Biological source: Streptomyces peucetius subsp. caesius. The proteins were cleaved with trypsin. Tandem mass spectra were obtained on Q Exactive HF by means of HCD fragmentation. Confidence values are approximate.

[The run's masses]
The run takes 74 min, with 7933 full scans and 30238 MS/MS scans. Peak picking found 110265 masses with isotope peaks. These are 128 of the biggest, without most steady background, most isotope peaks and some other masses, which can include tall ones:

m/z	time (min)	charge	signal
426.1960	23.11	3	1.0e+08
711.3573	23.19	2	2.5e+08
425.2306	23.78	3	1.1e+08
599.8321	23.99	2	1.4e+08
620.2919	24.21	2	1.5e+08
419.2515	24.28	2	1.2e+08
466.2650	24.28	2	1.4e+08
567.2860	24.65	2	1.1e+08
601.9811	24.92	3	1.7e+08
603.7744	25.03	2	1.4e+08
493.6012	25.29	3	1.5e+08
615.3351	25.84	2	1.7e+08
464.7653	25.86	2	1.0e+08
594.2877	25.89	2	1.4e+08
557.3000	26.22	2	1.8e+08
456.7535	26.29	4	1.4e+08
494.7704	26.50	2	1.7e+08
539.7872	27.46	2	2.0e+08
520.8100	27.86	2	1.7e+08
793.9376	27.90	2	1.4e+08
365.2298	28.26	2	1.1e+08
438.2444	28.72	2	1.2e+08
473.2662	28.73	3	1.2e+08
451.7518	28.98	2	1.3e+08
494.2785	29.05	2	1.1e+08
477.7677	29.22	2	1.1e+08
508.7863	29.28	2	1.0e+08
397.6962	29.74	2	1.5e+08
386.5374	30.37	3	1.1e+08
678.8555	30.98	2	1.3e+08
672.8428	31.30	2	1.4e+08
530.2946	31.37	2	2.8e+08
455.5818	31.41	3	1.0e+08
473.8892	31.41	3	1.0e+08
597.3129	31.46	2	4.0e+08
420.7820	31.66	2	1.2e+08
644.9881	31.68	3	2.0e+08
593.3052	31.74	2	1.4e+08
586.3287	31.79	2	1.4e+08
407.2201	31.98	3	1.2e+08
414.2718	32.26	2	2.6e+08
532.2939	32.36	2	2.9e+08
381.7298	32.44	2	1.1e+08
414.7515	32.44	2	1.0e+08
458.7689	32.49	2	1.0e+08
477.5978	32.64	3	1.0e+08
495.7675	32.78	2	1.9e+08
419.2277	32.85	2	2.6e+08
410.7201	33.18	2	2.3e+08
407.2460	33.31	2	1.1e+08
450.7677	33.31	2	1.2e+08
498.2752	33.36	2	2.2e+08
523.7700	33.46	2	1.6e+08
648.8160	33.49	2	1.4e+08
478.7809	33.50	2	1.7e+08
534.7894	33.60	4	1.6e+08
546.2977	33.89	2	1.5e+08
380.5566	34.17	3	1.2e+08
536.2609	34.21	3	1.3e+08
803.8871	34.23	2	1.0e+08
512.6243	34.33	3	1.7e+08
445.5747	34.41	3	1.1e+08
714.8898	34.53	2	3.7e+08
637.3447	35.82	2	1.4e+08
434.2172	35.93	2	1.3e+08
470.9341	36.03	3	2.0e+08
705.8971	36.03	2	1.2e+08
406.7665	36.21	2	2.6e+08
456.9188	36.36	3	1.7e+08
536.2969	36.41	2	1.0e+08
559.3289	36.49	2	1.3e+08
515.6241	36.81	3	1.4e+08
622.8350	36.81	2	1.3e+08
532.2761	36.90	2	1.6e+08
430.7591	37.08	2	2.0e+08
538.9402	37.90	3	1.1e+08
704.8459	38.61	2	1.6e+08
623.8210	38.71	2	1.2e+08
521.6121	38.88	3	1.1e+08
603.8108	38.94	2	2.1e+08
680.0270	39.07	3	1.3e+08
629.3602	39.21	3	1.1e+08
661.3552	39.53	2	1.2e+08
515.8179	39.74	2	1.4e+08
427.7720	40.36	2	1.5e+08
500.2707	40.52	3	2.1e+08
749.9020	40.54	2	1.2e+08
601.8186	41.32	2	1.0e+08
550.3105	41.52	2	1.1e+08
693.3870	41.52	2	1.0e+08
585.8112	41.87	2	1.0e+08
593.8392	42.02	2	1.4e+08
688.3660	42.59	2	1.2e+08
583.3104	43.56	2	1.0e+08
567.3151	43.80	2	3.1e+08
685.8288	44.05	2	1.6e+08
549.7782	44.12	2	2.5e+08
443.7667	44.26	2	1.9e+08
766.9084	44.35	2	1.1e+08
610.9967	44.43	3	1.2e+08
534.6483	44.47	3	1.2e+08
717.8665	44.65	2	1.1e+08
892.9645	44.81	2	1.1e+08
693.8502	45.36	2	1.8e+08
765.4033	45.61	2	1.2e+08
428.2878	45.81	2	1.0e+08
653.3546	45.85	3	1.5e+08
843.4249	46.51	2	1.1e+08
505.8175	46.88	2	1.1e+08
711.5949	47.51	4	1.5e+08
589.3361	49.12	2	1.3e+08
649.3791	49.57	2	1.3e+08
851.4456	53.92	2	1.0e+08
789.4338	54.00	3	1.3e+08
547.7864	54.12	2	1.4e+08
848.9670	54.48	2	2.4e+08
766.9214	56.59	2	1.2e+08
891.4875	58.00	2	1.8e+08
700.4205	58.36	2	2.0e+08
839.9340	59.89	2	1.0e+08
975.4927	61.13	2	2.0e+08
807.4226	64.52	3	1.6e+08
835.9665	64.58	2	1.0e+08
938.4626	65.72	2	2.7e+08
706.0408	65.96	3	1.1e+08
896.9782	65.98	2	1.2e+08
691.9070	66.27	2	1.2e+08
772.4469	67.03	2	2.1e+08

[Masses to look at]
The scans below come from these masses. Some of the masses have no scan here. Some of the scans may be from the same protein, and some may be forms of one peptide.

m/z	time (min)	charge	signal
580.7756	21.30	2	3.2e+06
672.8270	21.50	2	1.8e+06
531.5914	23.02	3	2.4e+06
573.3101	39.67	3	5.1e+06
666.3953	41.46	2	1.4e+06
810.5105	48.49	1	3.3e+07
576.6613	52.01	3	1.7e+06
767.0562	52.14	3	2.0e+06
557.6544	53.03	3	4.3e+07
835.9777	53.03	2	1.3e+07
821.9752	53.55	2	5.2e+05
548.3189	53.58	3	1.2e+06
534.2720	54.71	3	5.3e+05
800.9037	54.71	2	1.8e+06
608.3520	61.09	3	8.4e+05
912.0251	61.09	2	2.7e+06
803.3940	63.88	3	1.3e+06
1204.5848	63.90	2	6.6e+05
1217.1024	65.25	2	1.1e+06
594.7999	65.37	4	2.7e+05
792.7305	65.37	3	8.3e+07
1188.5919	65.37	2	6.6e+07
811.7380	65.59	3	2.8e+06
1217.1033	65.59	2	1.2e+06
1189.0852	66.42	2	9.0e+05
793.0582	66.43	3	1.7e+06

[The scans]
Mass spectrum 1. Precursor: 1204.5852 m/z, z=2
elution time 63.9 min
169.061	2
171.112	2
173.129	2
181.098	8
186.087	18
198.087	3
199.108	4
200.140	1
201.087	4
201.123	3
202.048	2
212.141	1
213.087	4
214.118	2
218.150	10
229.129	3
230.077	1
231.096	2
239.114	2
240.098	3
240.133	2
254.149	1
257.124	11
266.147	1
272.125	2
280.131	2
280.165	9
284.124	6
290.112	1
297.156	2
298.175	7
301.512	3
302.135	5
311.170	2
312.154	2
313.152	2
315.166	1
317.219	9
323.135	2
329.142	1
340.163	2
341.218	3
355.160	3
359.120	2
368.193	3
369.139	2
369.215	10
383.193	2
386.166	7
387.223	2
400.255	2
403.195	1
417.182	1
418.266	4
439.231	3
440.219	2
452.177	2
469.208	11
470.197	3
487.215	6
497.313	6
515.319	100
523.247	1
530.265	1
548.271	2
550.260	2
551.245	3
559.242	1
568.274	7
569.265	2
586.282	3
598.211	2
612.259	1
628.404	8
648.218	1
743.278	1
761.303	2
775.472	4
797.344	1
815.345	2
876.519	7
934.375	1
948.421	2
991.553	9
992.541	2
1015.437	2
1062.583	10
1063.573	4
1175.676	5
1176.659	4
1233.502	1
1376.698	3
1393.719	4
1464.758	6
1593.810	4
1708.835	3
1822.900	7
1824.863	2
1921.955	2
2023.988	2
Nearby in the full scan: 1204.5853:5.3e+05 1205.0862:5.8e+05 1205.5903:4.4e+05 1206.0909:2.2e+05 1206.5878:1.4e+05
Candidate sequences:
1. NAAETVNDEAW(+31.99)LADTFIPTVAK (prob. 90%)
Matched peaks: b2-NH3+ 169.061, int. VA 171.112, int. PT-H2O 181.098, b2+ 186.087, int. PT 199.108, y2-H2O+ 200.140, int. AE 201.087, y2-NH3+ 201.123, int. ET-H2O 213.087, int. VN 214.118, y2+ 218.150, a3+ 229.129, int. ND 230.077, int. ET 231.096, b3-H2O+ 239.114, b3-NH3+ 240.098, b3+ 257.124, int. AAE 272.125, int. PTV-H2O 280.165, int. AET-H2O 284.124, int. AW(+31.99) 290.112, int. TVN-H2O 297.156, int. PTV 298.175, int. AET 302.135, int. TVN 315.166, y3+ 317.219, int. NDE 359.120, b4-NH3+ 369.139, int. PTVA 369.215, b4+ 386.166, y4-H2O+ 400.255, int. AW(+31.99)L 403.195, y4+ 418.266, b5-H2O+ 469.208, b5+ 487.215, y5-H2O+ 497.313, y5+ 515.319, b6-H2O+ 568.274, b6+ 586.282, y6+ 628.404, y7+ 775.472, b8-H2O+ 797.344, b8+ 815.345, y8+ 876.519, y9+ 991.553, b10+ 1015.437, y10+ 1062.583, y11+ 1175.676, b11+ 1233.502, y12-NH3+ 1376.698, y13+ 1464.758, y14+ 1593.810, y15+ 1708.835, y16+ 1822.900, y17+ 1921.955

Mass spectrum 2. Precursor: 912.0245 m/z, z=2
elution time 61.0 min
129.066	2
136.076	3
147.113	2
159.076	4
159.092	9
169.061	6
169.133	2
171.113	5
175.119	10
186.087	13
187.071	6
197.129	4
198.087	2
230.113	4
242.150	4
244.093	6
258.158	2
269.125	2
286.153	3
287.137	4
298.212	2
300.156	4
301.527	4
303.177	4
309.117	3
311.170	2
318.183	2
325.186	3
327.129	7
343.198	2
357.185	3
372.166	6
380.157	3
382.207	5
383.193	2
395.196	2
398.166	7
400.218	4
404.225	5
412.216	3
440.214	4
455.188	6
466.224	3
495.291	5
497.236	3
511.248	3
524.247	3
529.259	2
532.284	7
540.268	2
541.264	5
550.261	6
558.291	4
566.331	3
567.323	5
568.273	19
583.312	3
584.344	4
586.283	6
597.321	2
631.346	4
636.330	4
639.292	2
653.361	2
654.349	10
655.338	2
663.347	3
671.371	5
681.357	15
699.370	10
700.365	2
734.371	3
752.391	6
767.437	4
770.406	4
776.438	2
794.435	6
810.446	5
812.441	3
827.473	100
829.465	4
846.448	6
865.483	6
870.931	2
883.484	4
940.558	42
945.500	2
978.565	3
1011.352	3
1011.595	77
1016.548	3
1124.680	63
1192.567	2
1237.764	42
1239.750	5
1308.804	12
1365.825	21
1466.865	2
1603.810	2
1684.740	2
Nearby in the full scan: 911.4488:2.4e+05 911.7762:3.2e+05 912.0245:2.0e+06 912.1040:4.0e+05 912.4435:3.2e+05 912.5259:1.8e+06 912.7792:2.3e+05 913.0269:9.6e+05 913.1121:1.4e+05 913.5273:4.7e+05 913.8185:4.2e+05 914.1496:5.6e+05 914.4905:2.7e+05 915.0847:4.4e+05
Candidate sequences:
1. LGEGTGALLALPVVQSAAR (prob. 99%)
Matched peaks: int. GA 129.066, int. GT 159.076, int. GE-H2O 169.061, int. PV-CO 169.133, b2+ 171.113, y1+ 175.119, int. GE 187.071, int. PV 197.129, int. TGA 230.113, int. GAL 242.150, int. GEG 244.093, int. QSA-H2O 269.125, int. QSA 287.137, int. ALL 298.212, b3+ 300.156, int. TGAL 343.198, y4+ 404.225, b5-H2O+ 440.214, b6-H2O+ 497.236, y5+ 532.284, a7+ 558.291, b7-H2O+ 568.273, b7+ 586.283, y6+ 631.346, a8+ 671.371, b8-H2O+ 681.357, b8+ 699.370, b9-H2O+ 794.435, y8-NH3+ 810.446, y8+ 827.473, b10-H2O+ 865.483, b10+ 883.484, y9+ 940.558, b11-H2O+ 978.565, y10+ 1011.595, y11+ 1124.680, y12+ 1237.764, y13+ 1308.804, y14+ 1365.825, y15+ 1466.865

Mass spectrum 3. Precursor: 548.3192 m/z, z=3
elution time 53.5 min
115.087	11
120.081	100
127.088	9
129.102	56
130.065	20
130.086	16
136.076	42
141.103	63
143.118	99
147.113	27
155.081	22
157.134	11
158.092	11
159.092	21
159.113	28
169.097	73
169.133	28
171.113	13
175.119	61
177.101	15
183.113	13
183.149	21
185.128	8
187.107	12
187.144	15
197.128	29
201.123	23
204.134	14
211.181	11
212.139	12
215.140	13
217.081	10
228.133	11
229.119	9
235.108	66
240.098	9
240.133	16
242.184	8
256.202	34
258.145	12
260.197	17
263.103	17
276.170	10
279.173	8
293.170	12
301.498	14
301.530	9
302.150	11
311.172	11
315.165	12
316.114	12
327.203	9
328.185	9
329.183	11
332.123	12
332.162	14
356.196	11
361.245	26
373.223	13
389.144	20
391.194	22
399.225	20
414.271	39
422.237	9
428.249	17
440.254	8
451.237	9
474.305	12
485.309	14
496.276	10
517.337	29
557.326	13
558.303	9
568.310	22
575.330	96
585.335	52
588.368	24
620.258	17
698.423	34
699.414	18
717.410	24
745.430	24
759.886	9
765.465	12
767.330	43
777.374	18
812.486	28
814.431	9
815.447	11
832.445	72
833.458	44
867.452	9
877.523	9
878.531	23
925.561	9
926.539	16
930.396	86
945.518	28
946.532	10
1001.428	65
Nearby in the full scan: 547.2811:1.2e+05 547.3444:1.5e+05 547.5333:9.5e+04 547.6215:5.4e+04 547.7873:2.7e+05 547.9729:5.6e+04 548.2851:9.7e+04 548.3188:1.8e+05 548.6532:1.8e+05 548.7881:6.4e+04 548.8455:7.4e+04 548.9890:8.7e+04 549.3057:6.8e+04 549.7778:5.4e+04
Candidate sequences:
1. KTVQQILDEAGVTLK (prob. 99%)
Matched peaks: y1-H2O+ 129.102, y1-NH3+ 130.086, y1+ 147.113, b2-H2O+ 212.139, y2-H2O+ 242.184, y2+ 260.197, b5++ 293.170, y3+ 361.245, b4-NH3+ 440.254, y5+ 517.337, b5-NH3+ 568.310, b5+ 585.335, y6+ 588.368, b6+ 698.423, y7-H2O+ 699.414, y7+ 717.410, y8-H2O+ 814.431, y8+ 832.445, b8+ 926.539, y9+ 945.518

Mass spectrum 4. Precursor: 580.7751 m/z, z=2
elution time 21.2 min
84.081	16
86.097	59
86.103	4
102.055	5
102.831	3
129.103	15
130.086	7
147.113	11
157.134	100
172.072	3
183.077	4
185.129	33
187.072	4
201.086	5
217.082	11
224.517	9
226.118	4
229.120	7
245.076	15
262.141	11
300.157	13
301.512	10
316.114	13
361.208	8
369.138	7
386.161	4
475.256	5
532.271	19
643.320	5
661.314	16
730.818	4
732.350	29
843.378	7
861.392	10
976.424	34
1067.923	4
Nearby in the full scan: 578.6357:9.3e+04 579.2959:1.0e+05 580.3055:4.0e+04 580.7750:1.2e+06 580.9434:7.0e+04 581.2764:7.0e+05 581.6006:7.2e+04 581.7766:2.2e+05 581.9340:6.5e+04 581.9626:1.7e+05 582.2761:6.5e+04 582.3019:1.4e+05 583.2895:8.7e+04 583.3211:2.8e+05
Candidate sequences:
1. ALDEAEGNVDK (prob. 99%)
Matched peaks: immonium K-NH3 84.081, immonium L/I 86.097, immonium E 102.055, y1-H2O+ 129.103, y1-NH3+ 130.086, y1+ 147.113, a2+ 157.134, int. GN 172.072, int. EA-H2O 183.077, b2+ 185.129, int. EG 187.072, int. EA 201.086, int. DE-CO 217.082, int. LD 229.120, int. DE 245.076, y2+ 262.141, b3+ 300.157, int. DEA 316.114, y3+ 361.208, y4+ 475.256, y5+ 532.271, y6+ 661.314, y7+ 732.350, y8-H2O+ 843.378, y8+ 861.392, y9+ 976.424

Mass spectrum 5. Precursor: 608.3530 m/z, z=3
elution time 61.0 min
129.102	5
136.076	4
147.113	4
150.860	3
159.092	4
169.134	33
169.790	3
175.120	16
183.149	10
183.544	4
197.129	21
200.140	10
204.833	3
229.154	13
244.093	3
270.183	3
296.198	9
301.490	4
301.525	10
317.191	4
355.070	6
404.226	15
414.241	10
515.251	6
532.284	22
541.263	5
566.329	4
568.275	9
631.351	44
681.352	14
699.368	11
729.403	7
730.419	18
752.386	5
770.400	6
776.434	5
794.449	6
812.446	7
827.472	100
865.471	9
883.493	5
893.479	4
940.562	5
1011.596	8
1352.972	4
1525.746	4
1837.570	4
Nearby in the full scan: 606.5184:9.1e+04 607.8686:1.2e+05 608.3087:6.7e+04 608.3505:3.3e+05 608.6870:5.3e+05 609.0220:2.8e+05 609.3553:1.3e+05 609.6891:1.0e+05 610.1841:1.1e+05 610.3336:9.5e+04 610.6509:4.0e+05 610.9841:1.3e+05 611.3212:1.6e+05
The same neutral mass as scan 2, in a different charge state and at about the same time. Recurring here: that scan's b10+, y1+, y4+, y5+, y6+, y8+, y9+ and y10+.
Candidate sequences:
1. LGEGTGALLALPVVQSAAR (prob. 99%)
Matched peaks: int. PV-CO 169.134, y1+ 175.120, int. PV 197.129, int. GEG 244.093, int. PVV 296.198, y3+ 317.191, y4+ 404.226, y8++ 414.241, b6+ 515.251, y5+ 532.284, b7-H2O+ 568.275, y6+ 631.351, b8-H2O+ 681.352, b8+ 699.368, y7+ 730.419, b9-H2O+ 794.449, b9+ 812.446, y8+ 827.472, b10-H2O+ 865.471, b10+ 883.493, y9+ 940.562, y10+ 1011.596

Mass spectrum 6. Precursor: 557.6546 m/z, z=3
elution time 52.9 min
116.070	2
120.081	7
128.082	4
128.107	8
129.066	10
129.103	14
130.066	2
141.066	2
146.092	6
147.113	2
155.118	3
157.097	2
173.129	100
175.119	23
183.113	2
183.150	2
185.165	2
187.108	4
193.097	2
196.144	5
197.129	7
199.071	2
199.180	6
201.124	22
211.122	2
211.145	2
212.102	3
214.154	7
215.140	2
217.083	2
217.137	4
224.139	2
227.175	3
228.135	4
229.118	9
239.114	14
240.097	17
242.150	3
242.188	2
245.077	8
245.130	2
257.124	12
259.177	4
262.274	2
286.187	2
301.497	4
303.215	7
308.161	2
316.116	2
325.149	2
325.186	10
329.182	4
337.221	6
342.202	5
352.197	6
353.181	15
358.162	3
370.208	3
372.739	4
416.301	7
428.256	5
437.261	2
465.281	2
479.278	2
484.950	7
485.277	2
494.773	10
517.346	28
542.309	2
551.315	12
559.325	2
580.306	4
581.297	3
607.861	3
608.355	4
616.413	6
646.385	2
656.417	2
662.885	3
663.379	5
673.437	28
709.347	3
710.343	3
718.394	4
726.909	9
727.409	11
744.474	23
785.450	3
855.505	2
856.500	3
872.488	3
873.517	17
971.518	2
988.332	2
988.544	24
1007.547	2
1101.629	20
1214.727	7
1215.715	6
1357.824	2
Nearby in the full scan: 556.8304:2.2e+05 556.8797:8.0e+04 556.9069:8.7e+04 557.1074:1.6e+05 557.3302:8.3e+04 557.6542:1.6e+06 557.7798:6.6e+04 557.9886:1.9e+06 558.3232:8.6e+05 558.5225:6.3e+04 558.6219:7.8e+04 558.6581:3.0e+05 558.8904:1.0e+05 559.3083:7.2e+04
Candidate sequences:
1. TVQQILDEAGVTLKR (prob. 99%)
Matched peaks: int. AG 129.066, int. GV-CO 129.103, int. GV 157.097, a2+ 173.129, y1+ 175.119, b2-H2O+ 183.113, int. TL-H2O 197.129, int. IL-CO 199.180, b2+ 201.124, int. QI-CO 214.154, int. TL 215.140, int. DE-CO 217.083, int. IL 227.175, int. VQ 228.135, int. LD 229.118, int. QI 242.150, int. LK 242.188, int. DE 245.077, int. QQ 257.124, y4++ 259.177, y2-NH3+ 286.187, y2+ 303.215, int. DEA 316.116, b3+ 329.182, y6++ 337.221, int. ILD 342.202, int. LDE 358.162, int. QQI 370.208, y7++ 372.739, y3+ 416.301, y8-H2O++ 428.256, y8++ 437.261, y9++ 494.773, y4+ 517.346, y10-H2O++ 542.309, y10++ 551.315, y11++ 607.861, y5+ 616.413, y6-NH3+ 656.417, y12-H2O++ 662.885, y12-NH3++ 663.379, y6+ 673.437, y13-H2O++ 726.909, y13-NH3++ 727.409, y7+ 744.474, y14++ 785.450, y8-H2O+ 855.505, y8+ 873.517, y9-NH3+ 971.518, y9+ 988.544, y10+ 1101.629

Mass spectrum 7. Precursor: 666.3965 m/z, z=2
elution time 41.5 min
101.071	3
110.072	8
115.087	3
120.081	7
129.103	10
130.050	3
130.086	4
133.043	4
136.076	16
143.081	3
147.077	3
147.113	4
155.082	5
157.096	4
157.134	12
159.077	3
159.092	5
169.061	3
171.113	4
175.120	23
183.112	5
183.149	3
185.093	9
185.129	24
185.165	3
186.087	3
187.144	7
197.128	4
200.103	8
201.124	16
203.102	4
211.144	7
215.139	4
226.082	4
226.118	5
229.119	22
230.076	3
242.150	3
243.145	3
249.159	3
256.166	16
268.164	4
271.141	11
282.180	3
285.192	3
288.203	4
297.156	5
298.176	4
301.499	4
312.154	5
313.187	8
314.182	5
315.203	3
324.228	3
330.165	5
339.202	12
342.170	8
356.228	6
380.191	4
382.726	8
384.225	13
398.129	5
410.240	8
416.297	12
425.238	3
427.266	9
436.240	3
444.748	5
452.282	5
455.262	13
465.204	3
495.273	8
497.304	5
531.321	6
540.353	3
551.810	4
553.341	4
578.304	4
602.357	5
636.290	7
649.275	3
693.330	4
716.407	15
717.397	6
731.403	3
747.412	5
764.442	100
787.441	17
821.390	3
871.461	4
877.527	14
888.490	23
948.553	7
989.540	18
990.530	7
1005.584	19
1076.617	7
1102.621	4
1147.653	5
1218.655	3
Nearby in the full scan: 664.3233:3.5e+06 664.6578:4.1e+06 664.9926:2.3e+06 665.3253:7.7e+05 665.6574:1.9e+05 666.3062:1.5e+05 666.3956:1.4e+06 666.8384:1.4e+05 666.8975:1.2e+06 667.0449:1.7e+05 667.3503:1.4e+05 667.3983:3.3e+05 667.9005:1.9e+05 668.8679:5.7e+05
Candidate sequences:
1. LAAAGALPGGPAPLR (prob. 99%)
Matched peaks: a2+ 157.134, y1+ 175.120, b2+ 185.129, int. AAG 200.103, int. GPA 226.118, int. GAL 242.150, b3+ 256.166, int. LPG 268.164, int. AAAG 271.141, int. ALP 282.180, y2+ 288.203, int. AGAL 313.187, int. GALP 339.202, a5+ 356.228, int. PGGPA 380.191, y8++ 382.726, b5+ 384.225, a6+ 427.266, b6+ 455.262, y5+ 553.341, y8-NH3+ 747.412, y8+ 764.442, y9+ 877.527, y10+ 948.553, y11+ 1005.584, y12+ 1076.617, y13+ 1147.653

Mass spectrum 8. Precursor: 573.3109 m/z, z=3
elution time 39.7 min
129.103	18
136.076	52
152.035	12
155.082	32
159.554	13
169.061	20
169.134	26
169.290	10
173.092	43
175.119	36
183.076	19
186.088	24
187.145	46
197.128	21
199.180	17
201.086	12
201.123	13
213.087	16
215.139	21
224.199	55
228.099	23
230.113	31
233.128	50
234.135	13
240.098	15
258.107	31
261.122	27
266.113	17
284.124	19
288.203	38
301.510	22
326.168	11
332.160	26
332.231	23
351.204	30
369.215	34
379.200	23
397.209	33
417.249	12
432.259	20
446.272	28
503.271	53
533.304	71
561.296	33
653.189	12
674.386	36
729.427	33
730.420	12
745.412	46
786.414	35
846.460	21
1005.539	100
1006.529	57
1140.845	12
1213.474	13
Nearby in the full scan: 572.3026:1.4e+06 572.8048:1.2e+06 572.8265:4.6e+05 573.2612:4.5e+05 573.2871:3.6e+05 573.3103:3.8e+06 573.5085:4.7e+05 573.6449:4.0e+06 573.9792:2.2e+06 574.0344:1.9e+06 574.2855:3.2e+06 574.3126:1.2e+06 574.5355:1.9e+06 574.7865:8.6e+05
Candidate sequences:
1. EATLLGQPYALDNK(+57.02)K (prob. 70%)
2. none of these (prob. 30%)
Matched peaks: y1-H2O+ 129.103, immonium Y 136.076, a2+ 173.092, b2-H2O+ 183.076, b2+ 201.086, b3-H2O+ 284.124, int. PYA 332.160, y2+ 332.231, b4-H2O+ 397.209, y3+ 446.272, y8++ 503.271, y4+ 561.296, y5+ 674.386, y6+ 745.412, b14++ 786.414, y8+ 1005.539

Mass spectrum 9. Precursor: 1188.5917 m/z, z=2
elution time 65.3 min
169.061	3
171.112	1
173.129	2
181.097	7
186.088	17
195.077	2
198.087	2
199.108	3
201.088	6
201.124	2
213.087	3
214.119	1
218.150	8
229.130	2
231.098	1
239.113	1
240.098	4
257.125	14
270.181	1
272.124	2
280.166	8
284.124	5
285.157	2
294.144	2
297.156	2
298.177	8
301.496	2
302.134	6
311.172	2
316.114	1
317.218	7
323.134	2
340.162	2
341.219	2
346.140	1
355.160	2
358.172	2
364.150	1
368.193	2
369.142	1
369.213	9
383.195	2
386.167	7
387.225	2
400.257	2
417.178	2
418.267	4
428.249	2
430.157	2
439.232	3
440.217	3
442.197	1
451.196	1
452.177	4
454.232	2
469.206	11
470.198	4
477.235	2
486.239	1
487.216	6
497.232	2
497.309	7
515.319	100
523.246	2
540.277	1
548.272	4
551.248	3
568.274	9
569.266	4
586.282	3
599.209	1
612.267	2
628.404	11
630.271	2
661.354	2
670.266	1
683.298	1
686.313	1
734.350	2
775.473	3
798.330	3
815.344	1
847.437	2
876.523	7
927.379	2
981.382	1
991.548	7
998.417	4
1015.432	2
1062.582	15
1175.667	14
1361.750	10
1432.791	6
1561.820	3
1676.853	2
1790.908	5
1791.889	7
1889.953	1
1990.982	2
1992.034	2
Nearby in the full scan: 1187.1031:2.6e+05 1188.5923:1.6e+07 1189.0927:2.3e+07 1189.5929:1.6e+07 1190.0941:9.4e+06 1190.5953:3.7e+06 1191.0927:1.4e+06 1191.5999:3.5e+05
Compared with scan 1, the neutral mass is about 31.99 Da lighter. Recurring here: scan 1's y4+, y5+, y6+, y7+, y8+, y9+, y10+ and y11+. Shifted by that mass: that scan's y13+ to 1432.791, y14+ to 1561.820, y15+ to 1676.853, y16+ to 1790.908, y17+ to 1889.953.
Candidate sequences:
1. NAAETVNDEAWLADTFIPTVAK (prob. 99%)
Matched peaks: b2-NH3+ 169.061, int. VA 171.112, int. PT-H2O 181.097, b2+ 186.088, int. PT 199.108, int. AE 201.088, y2-NH3+ 201.124, int. ET-H2O 213.087, int. VN 214.119, y2+ 218.150, a3+ 229.130, int. ET 231.098, b3-H2O+ 239.113, b3-NH3+ 240.098, b3+ 257.125, int. AAE 272.124, int. PTV-H2O 280.166, int. AET-H2O 284.124, int. PTV 298.177, int. AET 302.134, int. DEA 316.114, y3+ 317.218, int. DTF-H2O 346.140, a4+ 358.172, int. DTF 364.150, b4-NH3+ 369.142, int. PTVA 369.213, b4+ 386.167, y4-H2O+ 400.257, y4+ 418.267, int. NDEA 430.157, b5-H2O+ 469.206, int. DTFI 477.235, int. WLAD 486.239, b5+ 487.216, y5-H2O+ 497.309, y5+ 515.319, b6-H2O+ 568.274, b6+ 586.282, y6+ 628.404, b7-NH3+ 683.298, y7+ 775.473, b8-NH3+ 798.330, b8+ 815.344, y8+ 876.523, b9-NH3+ 927.379, y9+ 991.548, b10-NH3+ 998.417, b10+ 1015.432, y10+ 1062.582, y11+ 1175.667, y12+ 1361.750, y13+ 1432.791, y14+ 1561.820, y15+ 1676.853, y16+ 1790.908, y17+ 1889.953

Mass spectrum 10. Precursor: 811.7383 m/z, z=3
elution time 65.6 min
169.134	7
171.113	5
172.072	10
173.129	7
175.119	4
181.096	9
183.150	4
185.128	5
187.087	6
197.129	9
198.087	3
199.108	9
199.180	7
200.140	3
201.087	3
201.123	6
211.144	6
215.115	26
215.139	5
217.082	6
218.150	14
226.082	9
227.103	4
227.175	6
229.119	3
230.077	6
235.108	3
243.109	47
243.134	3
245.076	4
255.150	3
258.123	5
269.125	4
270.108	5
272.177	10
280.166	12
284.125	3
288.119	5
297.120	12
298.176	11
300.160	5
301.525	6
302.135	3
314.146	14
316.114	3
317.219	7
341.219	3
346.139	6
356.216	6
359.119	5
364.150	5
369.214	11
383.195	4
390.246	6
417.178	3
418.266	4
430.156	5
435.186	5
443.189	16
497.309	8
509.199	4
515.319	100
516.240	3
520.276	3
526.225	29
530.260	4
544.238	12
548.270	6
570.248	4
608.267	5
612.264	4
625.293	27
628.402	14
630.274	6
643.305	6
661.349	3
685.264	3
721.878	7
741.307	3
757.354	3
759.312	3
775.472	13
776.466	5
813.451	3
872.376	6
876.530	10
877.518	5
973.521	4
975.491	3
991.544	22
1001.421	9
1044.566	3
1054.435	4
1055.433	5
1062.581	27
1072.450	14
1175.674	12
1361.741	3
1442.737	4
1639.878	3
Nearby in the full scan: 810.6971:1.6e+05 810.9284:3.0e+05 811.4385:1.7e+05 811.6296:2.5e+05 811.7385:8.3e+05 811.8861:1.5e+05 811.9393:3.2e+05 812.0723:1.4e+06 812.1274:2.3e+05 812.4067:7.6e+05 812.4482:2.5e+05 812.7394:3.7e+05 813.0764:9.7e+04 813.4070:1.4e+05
Against scan 9, the neutral mass is about 57.02 Da heavier. Shared peaks include scan 9's y5+, y6+, y7+, y8+, y9+, y10+, y11+ and y12+. Moved by the same mass: scan 9's b2+ to 243.109, b3+ to 314.146, b4+ to 443.189, b5+ to 544.238, b6+ to 643.305.
Candidate sequences:
1. (+57.02)-NAAETVNDEAWLADTFIPTVAK (prob. 90%)
Matched peaks: int. VA 171.113, b1+ 172.072, int. PT-H2O 181.096, int. IP-CO 183.150, int. LA 185.128, int. PT 199.108, y2-H2O+ 200.140, int. AE 201.087, y2-NH3+ 201.123, int. IP 211.144, a2+ 215.115, int. DT 217.082, y2+ 218.150, b2-NH3+ 226.082, int. ND 230.077, b2+ 243.109, int. DE 245.076, int. AW 258.123, int. ADT-H2O 270.108, int. PTV-H2O 280.166, int. AET-H2O 284.125, int. ADT 288.119, b3-NH3+ 297.120, int. PTV 298.176, int. AET 302.135, b3+ 314.146, int. DEA 316.114, y3+ 317.219, int. DTF-H2O 346.139, int. NDE 359.119, int. DTF 364.150, int. PTVA 369.214, y4+ 418.266, int. NDEA 430.156, int. ADTF 435.186, b4+ 443.189, y5-H2O+ 497.309, y5+ 515.319, a5+ 516.240, b5-H2O+ 526.225, b5+ 544.238, b6-H2O+ 625.293, y6+ 628.402, b6+ 643.305, b7+ 757.354, y7+ 775.472, b8+ 872.376, y8+ 876.530, y9+ 991.544, b9+ 1001.421, y10-H2O+ 1044.566, b10-H2O+ 1054.435, b10-NH3+ 1055.433, y10+ 1062.581, b10+ 1072.450, y11+ 1175.674, y12+ 1361.741

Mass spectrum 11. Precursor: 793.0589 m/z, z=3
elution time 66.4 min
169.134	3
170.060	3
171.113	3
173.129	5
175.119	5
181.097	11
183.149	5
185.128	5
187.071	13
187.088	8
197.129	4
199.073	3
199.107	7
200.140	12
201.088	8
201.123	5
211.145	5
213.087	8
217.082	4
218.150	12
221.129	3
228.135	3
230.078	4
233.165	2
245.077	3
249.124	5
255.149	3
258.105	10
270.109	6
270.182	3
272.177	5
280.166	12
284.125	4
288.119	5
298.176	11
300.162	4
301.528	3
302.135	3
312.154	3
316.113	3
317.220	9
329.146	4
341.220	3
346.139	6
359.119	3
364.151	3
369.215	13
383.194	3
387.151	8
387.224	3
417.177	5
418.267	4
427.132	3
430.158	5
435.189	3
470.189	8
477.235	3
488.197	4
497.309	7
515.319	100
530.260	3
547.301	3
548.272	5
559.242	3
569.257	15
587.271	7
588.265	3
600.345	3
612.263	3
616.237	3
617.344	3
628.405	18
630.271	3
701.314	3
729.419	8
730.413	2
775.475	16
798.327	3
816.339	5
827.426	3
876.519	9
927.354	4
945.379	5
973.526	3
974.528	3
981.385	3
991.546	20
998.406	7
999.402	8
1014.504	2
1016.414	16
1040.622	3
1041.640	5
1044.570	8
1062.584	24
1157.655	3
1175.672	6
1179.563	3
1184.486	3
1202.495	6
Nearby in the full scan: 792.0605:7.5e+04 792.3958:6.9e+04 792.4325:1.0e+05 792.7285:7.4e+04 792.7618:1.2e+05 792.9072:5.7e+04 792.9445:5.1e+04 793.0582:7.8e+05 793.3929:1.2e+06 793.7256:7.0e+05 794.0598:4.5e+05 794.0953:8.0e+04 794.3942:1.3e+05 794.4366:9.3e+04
Against scan 9, this peptide measures about 0.99 Da heavier. The peaks in common include scan 9's y4+, y5+, y6+, y7+, y8+, y9+, y10+ and y11+. Shifted by that mass: scan 9's b2+ to 187.071, b3+ to 258.105, b4+ to 387.151, b5+ to 488.197, b6+ to 587.271.
Candidate sequences:
1. N(+0.98)AAETVNDEAWLADTFIPTVAK (prob. 99%)
Matched peaks: int. VA 171.113, int. PT-H2O 181.097, int. IP-CO 183.149, int. LA 185.128, b2+ 187.071, int. DT-H2O 199.073, int. PT 199.107, y2-H2O+ 200.140, int. AE 201.088, y2-NH3+ 201.123, int. IP 211.145, int. DT 217.082, y2+ 218.150, int. TF-CO 221.129, int. ND 230.078, int. DE 245.077, int. TF 249.124, b3+ 258.105, int. ADT-H2O 270.109, int. PTV-H2O 280.166, int. AET-H2O 284.125, int. ADT 288.119, int. PTV 298.176, int. AET 302.135, int. DEA 316.113, y3+ 317.220, int. VND 329.146, int. DTF-H2O 346.139, int. NDE 359.119, int. DTF 364.151, int. PTVA 369.215, b4+ 387.151, y4+ 418.267, int. NDEA 430.158, int. ADTF 435.189, b5-H2O+ 470.189, int. DTFI 477.235, b5+ 488.197, y5-H2O+ 497.309, y5+ 515.319, b6-H2O+ 569.257, b6+ 587.271, y6+ 628.405, b7+ 701.314, y7+ 775.475, b8-H2O+ 798.327, b8+ 816.339, y8+ 876.519, b9+ 945.379, y9-H2O+ 973.526, y9-NH3+ 974.528, y9+ 991.546, b10-H2O+ 998.406, b10-NH3+ 999.402, b10+ 1016.414, y10-H2O+ 1044.570, y10+ 1062.584, y11-H2O+ 1157.655, y11+ 1175.672, b11-H2O+ 1184.486, b11+ 1202.495

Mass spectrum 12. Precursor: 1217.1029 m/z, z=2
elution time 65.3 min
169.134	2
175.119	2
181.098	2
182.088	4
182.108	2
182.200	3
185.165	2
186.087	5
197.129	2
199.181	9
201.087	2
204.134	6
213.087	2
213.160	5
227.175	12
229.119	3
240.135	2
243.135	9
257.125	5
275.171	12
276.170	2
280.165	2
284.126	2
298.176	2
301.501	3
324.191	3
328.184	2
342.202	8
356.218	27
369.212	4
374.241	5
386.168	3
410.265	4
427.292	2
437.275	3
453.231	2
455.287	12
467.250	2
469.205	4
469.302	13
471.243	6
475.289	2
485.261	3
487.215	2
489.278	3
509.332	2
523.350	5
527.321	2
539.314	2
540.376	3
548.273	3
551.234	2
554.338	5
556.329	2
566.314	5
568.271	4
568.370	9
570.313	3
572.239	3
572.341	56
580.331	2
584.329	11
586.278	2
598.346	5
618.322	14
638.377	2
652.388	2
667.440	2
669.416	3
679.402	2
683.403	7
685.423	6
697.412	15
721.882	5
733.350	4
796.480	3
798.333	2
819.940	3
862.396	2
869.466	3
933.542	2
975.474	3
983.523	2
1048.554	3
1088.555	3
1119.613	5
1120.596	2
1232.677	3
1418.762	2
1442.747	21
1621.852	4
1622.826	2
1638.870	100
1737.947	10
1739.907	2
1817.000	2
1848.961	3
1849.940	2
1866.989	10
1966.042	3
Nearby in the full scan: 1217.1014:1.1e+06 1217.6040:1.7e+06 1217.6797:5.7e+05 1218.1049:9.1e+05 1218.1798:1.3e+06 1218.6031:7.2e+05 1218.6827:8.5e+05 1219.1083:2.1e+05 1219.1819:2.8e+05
Candidate sequences: unknown

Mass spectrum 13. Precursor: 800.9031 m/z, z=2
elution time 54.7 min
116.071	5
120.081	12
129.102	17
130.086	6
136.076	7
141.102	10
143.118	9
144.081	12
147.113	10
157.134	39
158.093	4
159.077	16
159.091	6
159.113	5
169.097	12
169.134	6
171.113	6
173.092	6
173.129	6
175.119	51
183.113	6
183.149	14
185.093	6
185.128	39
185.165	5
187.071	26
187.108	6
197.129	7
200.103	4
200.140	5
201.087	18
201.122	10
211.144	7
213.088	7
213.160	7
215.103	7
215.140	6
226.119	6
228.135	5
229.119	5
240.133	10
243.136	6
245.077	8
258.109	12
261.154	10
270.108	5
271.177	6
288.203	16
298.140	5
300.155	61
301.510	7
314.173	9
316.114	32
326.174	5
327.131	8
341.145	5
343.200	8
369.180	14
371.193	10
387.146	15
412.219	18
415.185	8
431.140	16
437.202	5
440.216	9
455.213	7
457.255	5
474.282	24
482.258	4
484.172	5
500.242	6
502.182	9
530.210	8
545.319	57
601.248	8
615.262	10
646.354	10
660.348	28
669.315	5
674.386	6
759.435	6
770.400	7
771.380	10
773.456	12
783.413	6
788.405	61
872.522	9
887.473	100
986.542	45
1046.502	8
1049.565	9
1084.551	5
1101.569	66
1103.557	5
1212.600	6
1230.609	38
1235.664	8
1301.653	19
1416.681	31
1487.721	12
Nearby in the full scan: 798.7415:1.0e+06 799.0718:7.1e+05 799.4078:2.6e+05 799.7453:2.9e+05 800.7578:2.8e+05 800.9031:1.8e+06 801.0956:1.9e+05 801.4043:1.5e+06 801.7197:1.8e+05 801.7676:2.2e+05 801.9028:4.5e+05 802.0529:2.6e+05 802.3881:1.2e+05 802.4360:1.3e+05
Candidate sequences:
1. IADAEDVVQDAWLR (prob. 99%)
Matched peaks: a2+ 157.134, y1-NH3+ 158.093, int. AD-CO 159.077, immonium W 159.091, int. AE-CO 173.092, y1+ 175.119, b2+ 185.128, int. AD 187.071, int. DV-CO 187.108, int. VQ-CO 200.140, int. AE 201.087, int. DV 215.103, int. VQ 228.135, int. ED 245.077, int. ADA 258.109, y2-NH3+ 271.177, y2+ 288.203, b3+ 300.155, int. DVV 314.173, int. DAE 316.114, a4+ 343.200, b4+ 371.193, int. AEDV 415.185, int. DAED 431.140, y3-NH3+ 457.255, y3+ 474.282, y4+ 545.319, b6+ 615.262, y5+ 660.348, y6-H2O+ 770.400, y6-NH3+ 771.380, y6+ 788.405, y7+ 887.473, y8+ 986.542, y9-NH3+ 1084.551, y9+ 1101.569, y10-H2O+ 1212.600, y10+ 1230.609, y11+ 1301.653, y12+ 1416.681, y13+ 1487.721

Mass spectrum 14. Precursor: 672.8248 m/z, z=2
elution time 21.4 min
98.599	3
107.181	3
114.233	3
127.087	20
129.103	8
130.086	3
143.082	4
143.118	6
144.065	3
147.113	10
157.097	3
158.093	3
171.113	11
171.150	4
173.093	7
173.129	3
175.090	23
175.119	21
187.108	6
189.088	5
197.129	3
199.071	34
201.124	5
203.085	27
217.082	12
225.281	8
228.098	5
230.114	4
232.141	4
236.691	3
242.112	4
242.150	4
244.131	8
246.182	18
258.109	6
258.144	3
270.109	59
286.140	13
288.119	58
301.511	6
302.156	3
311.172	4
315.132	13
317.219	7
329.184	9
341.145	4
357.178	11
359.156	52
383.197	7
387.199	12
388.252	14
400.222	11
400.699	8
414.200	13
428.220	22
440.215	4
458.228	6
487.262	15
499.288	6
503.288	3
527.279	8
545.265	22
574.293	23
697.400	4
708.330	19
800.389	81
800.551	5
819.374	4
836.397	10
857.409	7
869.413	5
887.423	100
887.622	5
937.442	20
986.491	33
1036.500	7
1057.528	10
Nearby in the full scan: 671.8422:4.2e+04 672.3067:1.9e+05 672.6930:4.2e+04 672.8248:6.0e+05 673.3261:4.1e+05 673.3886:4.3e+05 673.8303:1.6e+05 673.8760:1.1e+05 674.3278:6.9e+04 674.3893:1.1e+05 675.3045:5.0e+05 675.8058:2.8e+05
Candidate sequences:
1. DTAAVSPESPSAGR (prob. 99%)
Matched peaks: int. AA 143.082, int. AV-CO 143.118, y1-NH3+ 158.093, int. AV 171.113, int. TA 173.093, y1+ 175.119, int. VS 187.108, a2+ 189.088, b2-H2O+ 199.071, b2+ 217.082, y2+ 232.141, int. AAV 242.150, int. TAA 244.131, int. AVS 258.144, b3-H2O+ 270.109, b3+ 288.119, int. AAVS 329.184, b4-H2O+ 341.145, b4+ 359.156, y8++ 400.699, b5-H2O+ 440.215, b5+ 458.228, y5+ 487.262, y6+ 574.293, y8+ 800.389, y9-H2O+ 869.413, y9+ 887.423, y10+ 986.491, y11+ 1057.528

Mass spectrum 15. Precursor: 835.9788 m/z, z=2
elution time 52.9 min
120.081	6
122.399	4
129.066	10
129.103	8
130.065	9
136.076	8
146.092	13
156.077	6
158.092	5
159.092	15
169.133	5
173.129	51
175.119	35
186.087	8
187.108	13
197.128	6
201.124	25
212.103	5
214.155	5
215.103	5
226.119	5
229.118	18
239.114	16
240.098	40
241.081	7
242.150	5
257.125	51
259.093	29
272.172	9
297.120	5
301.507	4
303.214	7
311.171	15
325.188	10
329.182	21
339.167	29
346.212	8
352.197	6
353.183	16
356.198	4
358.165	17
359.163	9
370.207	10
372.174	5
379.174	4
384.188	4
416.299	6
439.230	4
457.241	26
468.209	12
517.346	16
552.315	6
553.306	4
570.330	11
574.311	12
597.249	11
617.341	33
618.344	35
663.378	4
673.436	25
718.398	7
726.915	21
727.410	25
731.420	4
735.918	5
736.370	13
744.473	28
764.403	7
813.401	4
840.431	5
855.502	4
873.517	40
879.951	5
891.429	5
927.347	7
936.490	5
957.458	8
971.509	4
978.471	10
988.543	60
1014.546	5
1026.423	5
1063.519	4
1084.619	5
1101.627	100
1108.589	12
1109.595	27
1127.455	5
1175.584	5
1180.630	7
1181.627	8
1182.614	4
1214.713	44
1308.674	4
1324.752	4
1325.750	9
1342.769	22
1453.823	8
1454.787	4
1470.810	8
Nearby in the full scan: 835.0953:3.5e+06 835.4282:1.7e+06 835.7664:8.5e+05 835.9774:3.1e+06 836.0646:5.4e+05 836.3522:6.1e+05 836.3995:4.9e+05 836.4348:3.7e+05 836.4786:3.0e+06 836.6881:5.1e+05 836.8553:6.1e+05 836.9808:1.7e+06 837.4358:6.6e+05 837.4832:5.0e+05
The same neutral mass as scan 6, at another charge and at about the same time. Shared peaks include scan 6's y2+, y3+, y4+, y6+, y7+, y8+, y9+ and y10+.
Candidate sequences:
1. TVQQILDEAGVTLKR (prob. 99%)
Matched peaks: int. AG 129.066, y1-NH3+ 158.092, a2+ 173.129, y1+ 175.119, b2+ 201.124, int. QI-CO 214.155, int. LD 229.118, int. QI 242.150, int. QQ 257.125, y2+ 303.214, b3-H2O+ 311.171, b3+ 329.182, int. QQI 370.207, y3+ 416.299, b4-H2O+ 439.230, b4+ 457.241, y4+ 517.346, b5-H2O+ 552.315, b5+ 570.330, y12-NH3++ 663.378, y6+ 673.436, y13-H2O++ 726.915, y13-NH3++ 727.410, y13++ 735.918, y7+ 744.473, y8-H2O+ 855.502, y8+ 873.517, y9-NH3+ 971.509, y9+ 988.543, y10+ 1101.627, y11+ 1214.713, y12-H2O+ 1324.752, y12-NH3+ 1325.750, y12+ 1342.769

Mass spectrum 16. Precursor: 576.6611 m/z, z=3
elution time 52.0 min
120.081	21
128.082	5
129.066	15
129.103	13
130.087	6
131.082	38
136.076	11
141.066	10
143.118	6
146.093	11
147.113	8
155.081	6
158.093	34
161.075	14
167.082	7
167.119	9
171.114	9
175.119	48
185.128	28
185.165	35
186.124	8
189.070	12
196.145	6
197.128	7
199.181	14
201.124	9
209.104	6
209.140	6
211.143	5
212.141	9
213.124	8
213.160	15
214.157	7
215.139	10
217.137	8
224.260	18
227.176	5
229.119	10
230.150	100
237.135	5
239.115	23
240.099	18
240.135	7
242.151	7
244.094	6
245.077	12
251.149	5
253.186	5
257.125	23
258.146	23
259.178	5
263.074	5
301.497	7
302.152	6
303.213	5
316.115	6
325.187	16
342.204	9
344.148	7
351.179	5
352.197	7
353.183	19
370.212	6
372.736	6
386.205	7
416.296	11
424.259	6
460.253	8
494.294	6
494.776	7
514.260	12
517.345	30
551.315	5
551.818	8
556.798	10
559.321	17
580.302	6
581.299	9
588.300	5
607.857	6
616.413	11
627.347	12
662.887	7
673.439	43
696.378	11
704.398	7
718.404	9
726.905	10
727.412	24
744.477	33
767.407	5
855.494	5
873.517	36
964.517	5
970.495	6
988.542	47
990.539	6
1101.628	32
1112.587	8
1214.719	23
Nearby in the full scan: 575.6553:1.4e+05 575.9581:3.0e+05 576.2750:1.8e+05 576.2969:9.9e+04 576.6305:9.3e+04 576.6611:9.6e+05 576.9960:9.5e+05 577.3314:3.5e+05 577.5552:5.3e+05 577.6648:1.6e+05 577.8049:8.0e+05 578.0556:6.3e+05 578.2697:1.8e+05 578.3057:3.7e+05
Compared with scan 15, the neutral mass is about 57.02 Da heavier. The peaks in common include that scan's y3+, y4+, y6+, y7+, y8+, y9+, y10+ and y11+. Shifted by that mass: scan 15's b2+ to 258.146, b3+ to 386.205, b4+ to 514.260, b5+ to 627.347.
Candidate sequences:
1. (+57.02)-TVQQILDEAGVTLKR (prob. 70%)
2. none of these (prob. 30%)
Matched peaks: int. AG 129.066, a1+ 131.082, y1-NH3+ 158.093, y1+ 175.119, int. TL-H2O 197.128, int. IL-CO 199.181, int. VT 201.124, int. QI-CO 214.157, int. TL 215.139, int. IL 227.176, int. LD 229.119, a2+ 230.150, b2-H2O+ 240.135, int. QI 242.151, int. DE 245.077, int. QQ 257.125, b2+ 258.146, y4++ 259.178, y2+ 303.213, int. DEA 316.115, int. ILD 342.204, int. QQI 370.212, y7++ 372.736, b3+ 386.205, y3+ 416.296, y9++ 494.776, b4+ 514.260, y4+ 517.345, y10++ 551.315, y11++ 607.857, y5+ 616.413, b5+ 627.347, y12-H2O++ 662.887, y6+ 673.439, y13-H2O++ 726.905, y13-NH3++ 727.412, y7+ 744.477, y8-H2O+ 855.494, y8+ 873.517, y9+ 988.542, y10+ 1101.628, y11+ 1214.719

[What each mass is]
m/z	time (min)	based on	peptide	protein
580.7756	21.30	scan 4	ALDEAEGNVDK	-
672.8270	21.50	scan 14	DTAAVSPESPSAGR	-
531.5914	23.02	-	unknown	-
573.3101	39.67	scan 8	EATLLGQPYALDNK(+57.02)K (uncertain)	tsf, if the peptide is right
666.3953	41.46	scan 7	LAAAGALPGGPAPLR	-
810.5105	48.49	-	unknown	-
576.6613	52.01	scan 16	(+57.02)-TVQQILDEAGVTLKR (uncertain)	tsf, if the peptide is right
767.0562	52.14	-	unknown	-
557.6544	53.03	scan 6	TVQQILDEAGVTLKR	tsf
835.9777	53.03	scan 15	TVQQILDEAGVTLKR	tsf
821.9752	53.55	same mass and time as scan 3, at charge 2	KTVQQILDEAGVTLK	tsf
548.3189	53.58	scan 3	KTVQQILDEAGVTLK	tsf
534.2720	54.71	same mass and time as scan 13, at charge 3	IADAEDVVQDAWLR	-
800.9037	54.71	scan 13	IADAEDVVQDAWLR	-
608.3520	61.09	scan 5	LGEGTGALLALPVVQSAAR	-
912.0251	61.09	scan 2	LGEGTGALLALPVVQSAAR	-
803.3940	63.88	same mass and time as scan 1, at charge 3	NAAETVNDEAW(+31.99)LADTFIPTVAK	-
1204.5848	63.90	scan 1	NAAETVNDEAW(+31.99)LADTFIPTVAK	-
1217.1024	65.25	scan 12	unknown	-
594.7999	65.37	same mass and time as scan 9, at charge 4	NAAETVNDEAWLADTFIPTVAK	-
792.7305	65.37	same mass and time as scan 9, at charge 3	NAAETVNDEAWLADTFIPTVAK	-
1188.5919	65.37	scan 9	NAAETVNDEAWLADTFIPTVAK	-
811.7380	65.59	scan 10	(+57.02)-NAAETVNDEAWLADTFIPTVAK	-
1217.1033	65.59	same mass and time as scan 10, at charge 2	(+57.02)-NAAETVNDEAWLADTFIPTVAK	-
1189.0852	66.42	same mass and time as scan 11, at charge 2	N(+0.98)AAETVNDEAWLADTFIPTVAK	-
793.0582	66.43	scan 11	N(+0.98)AAETVNDEAWLADTFIPTVAK	-

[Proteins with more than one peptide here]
- Scans 3, 6 and 15: 2 peptides of Elongation factor Ts (tsf, A0ABY6ICE8). These scans cover residues 255-270 of its 278 residues. Scans 8 and 16 may belong here too.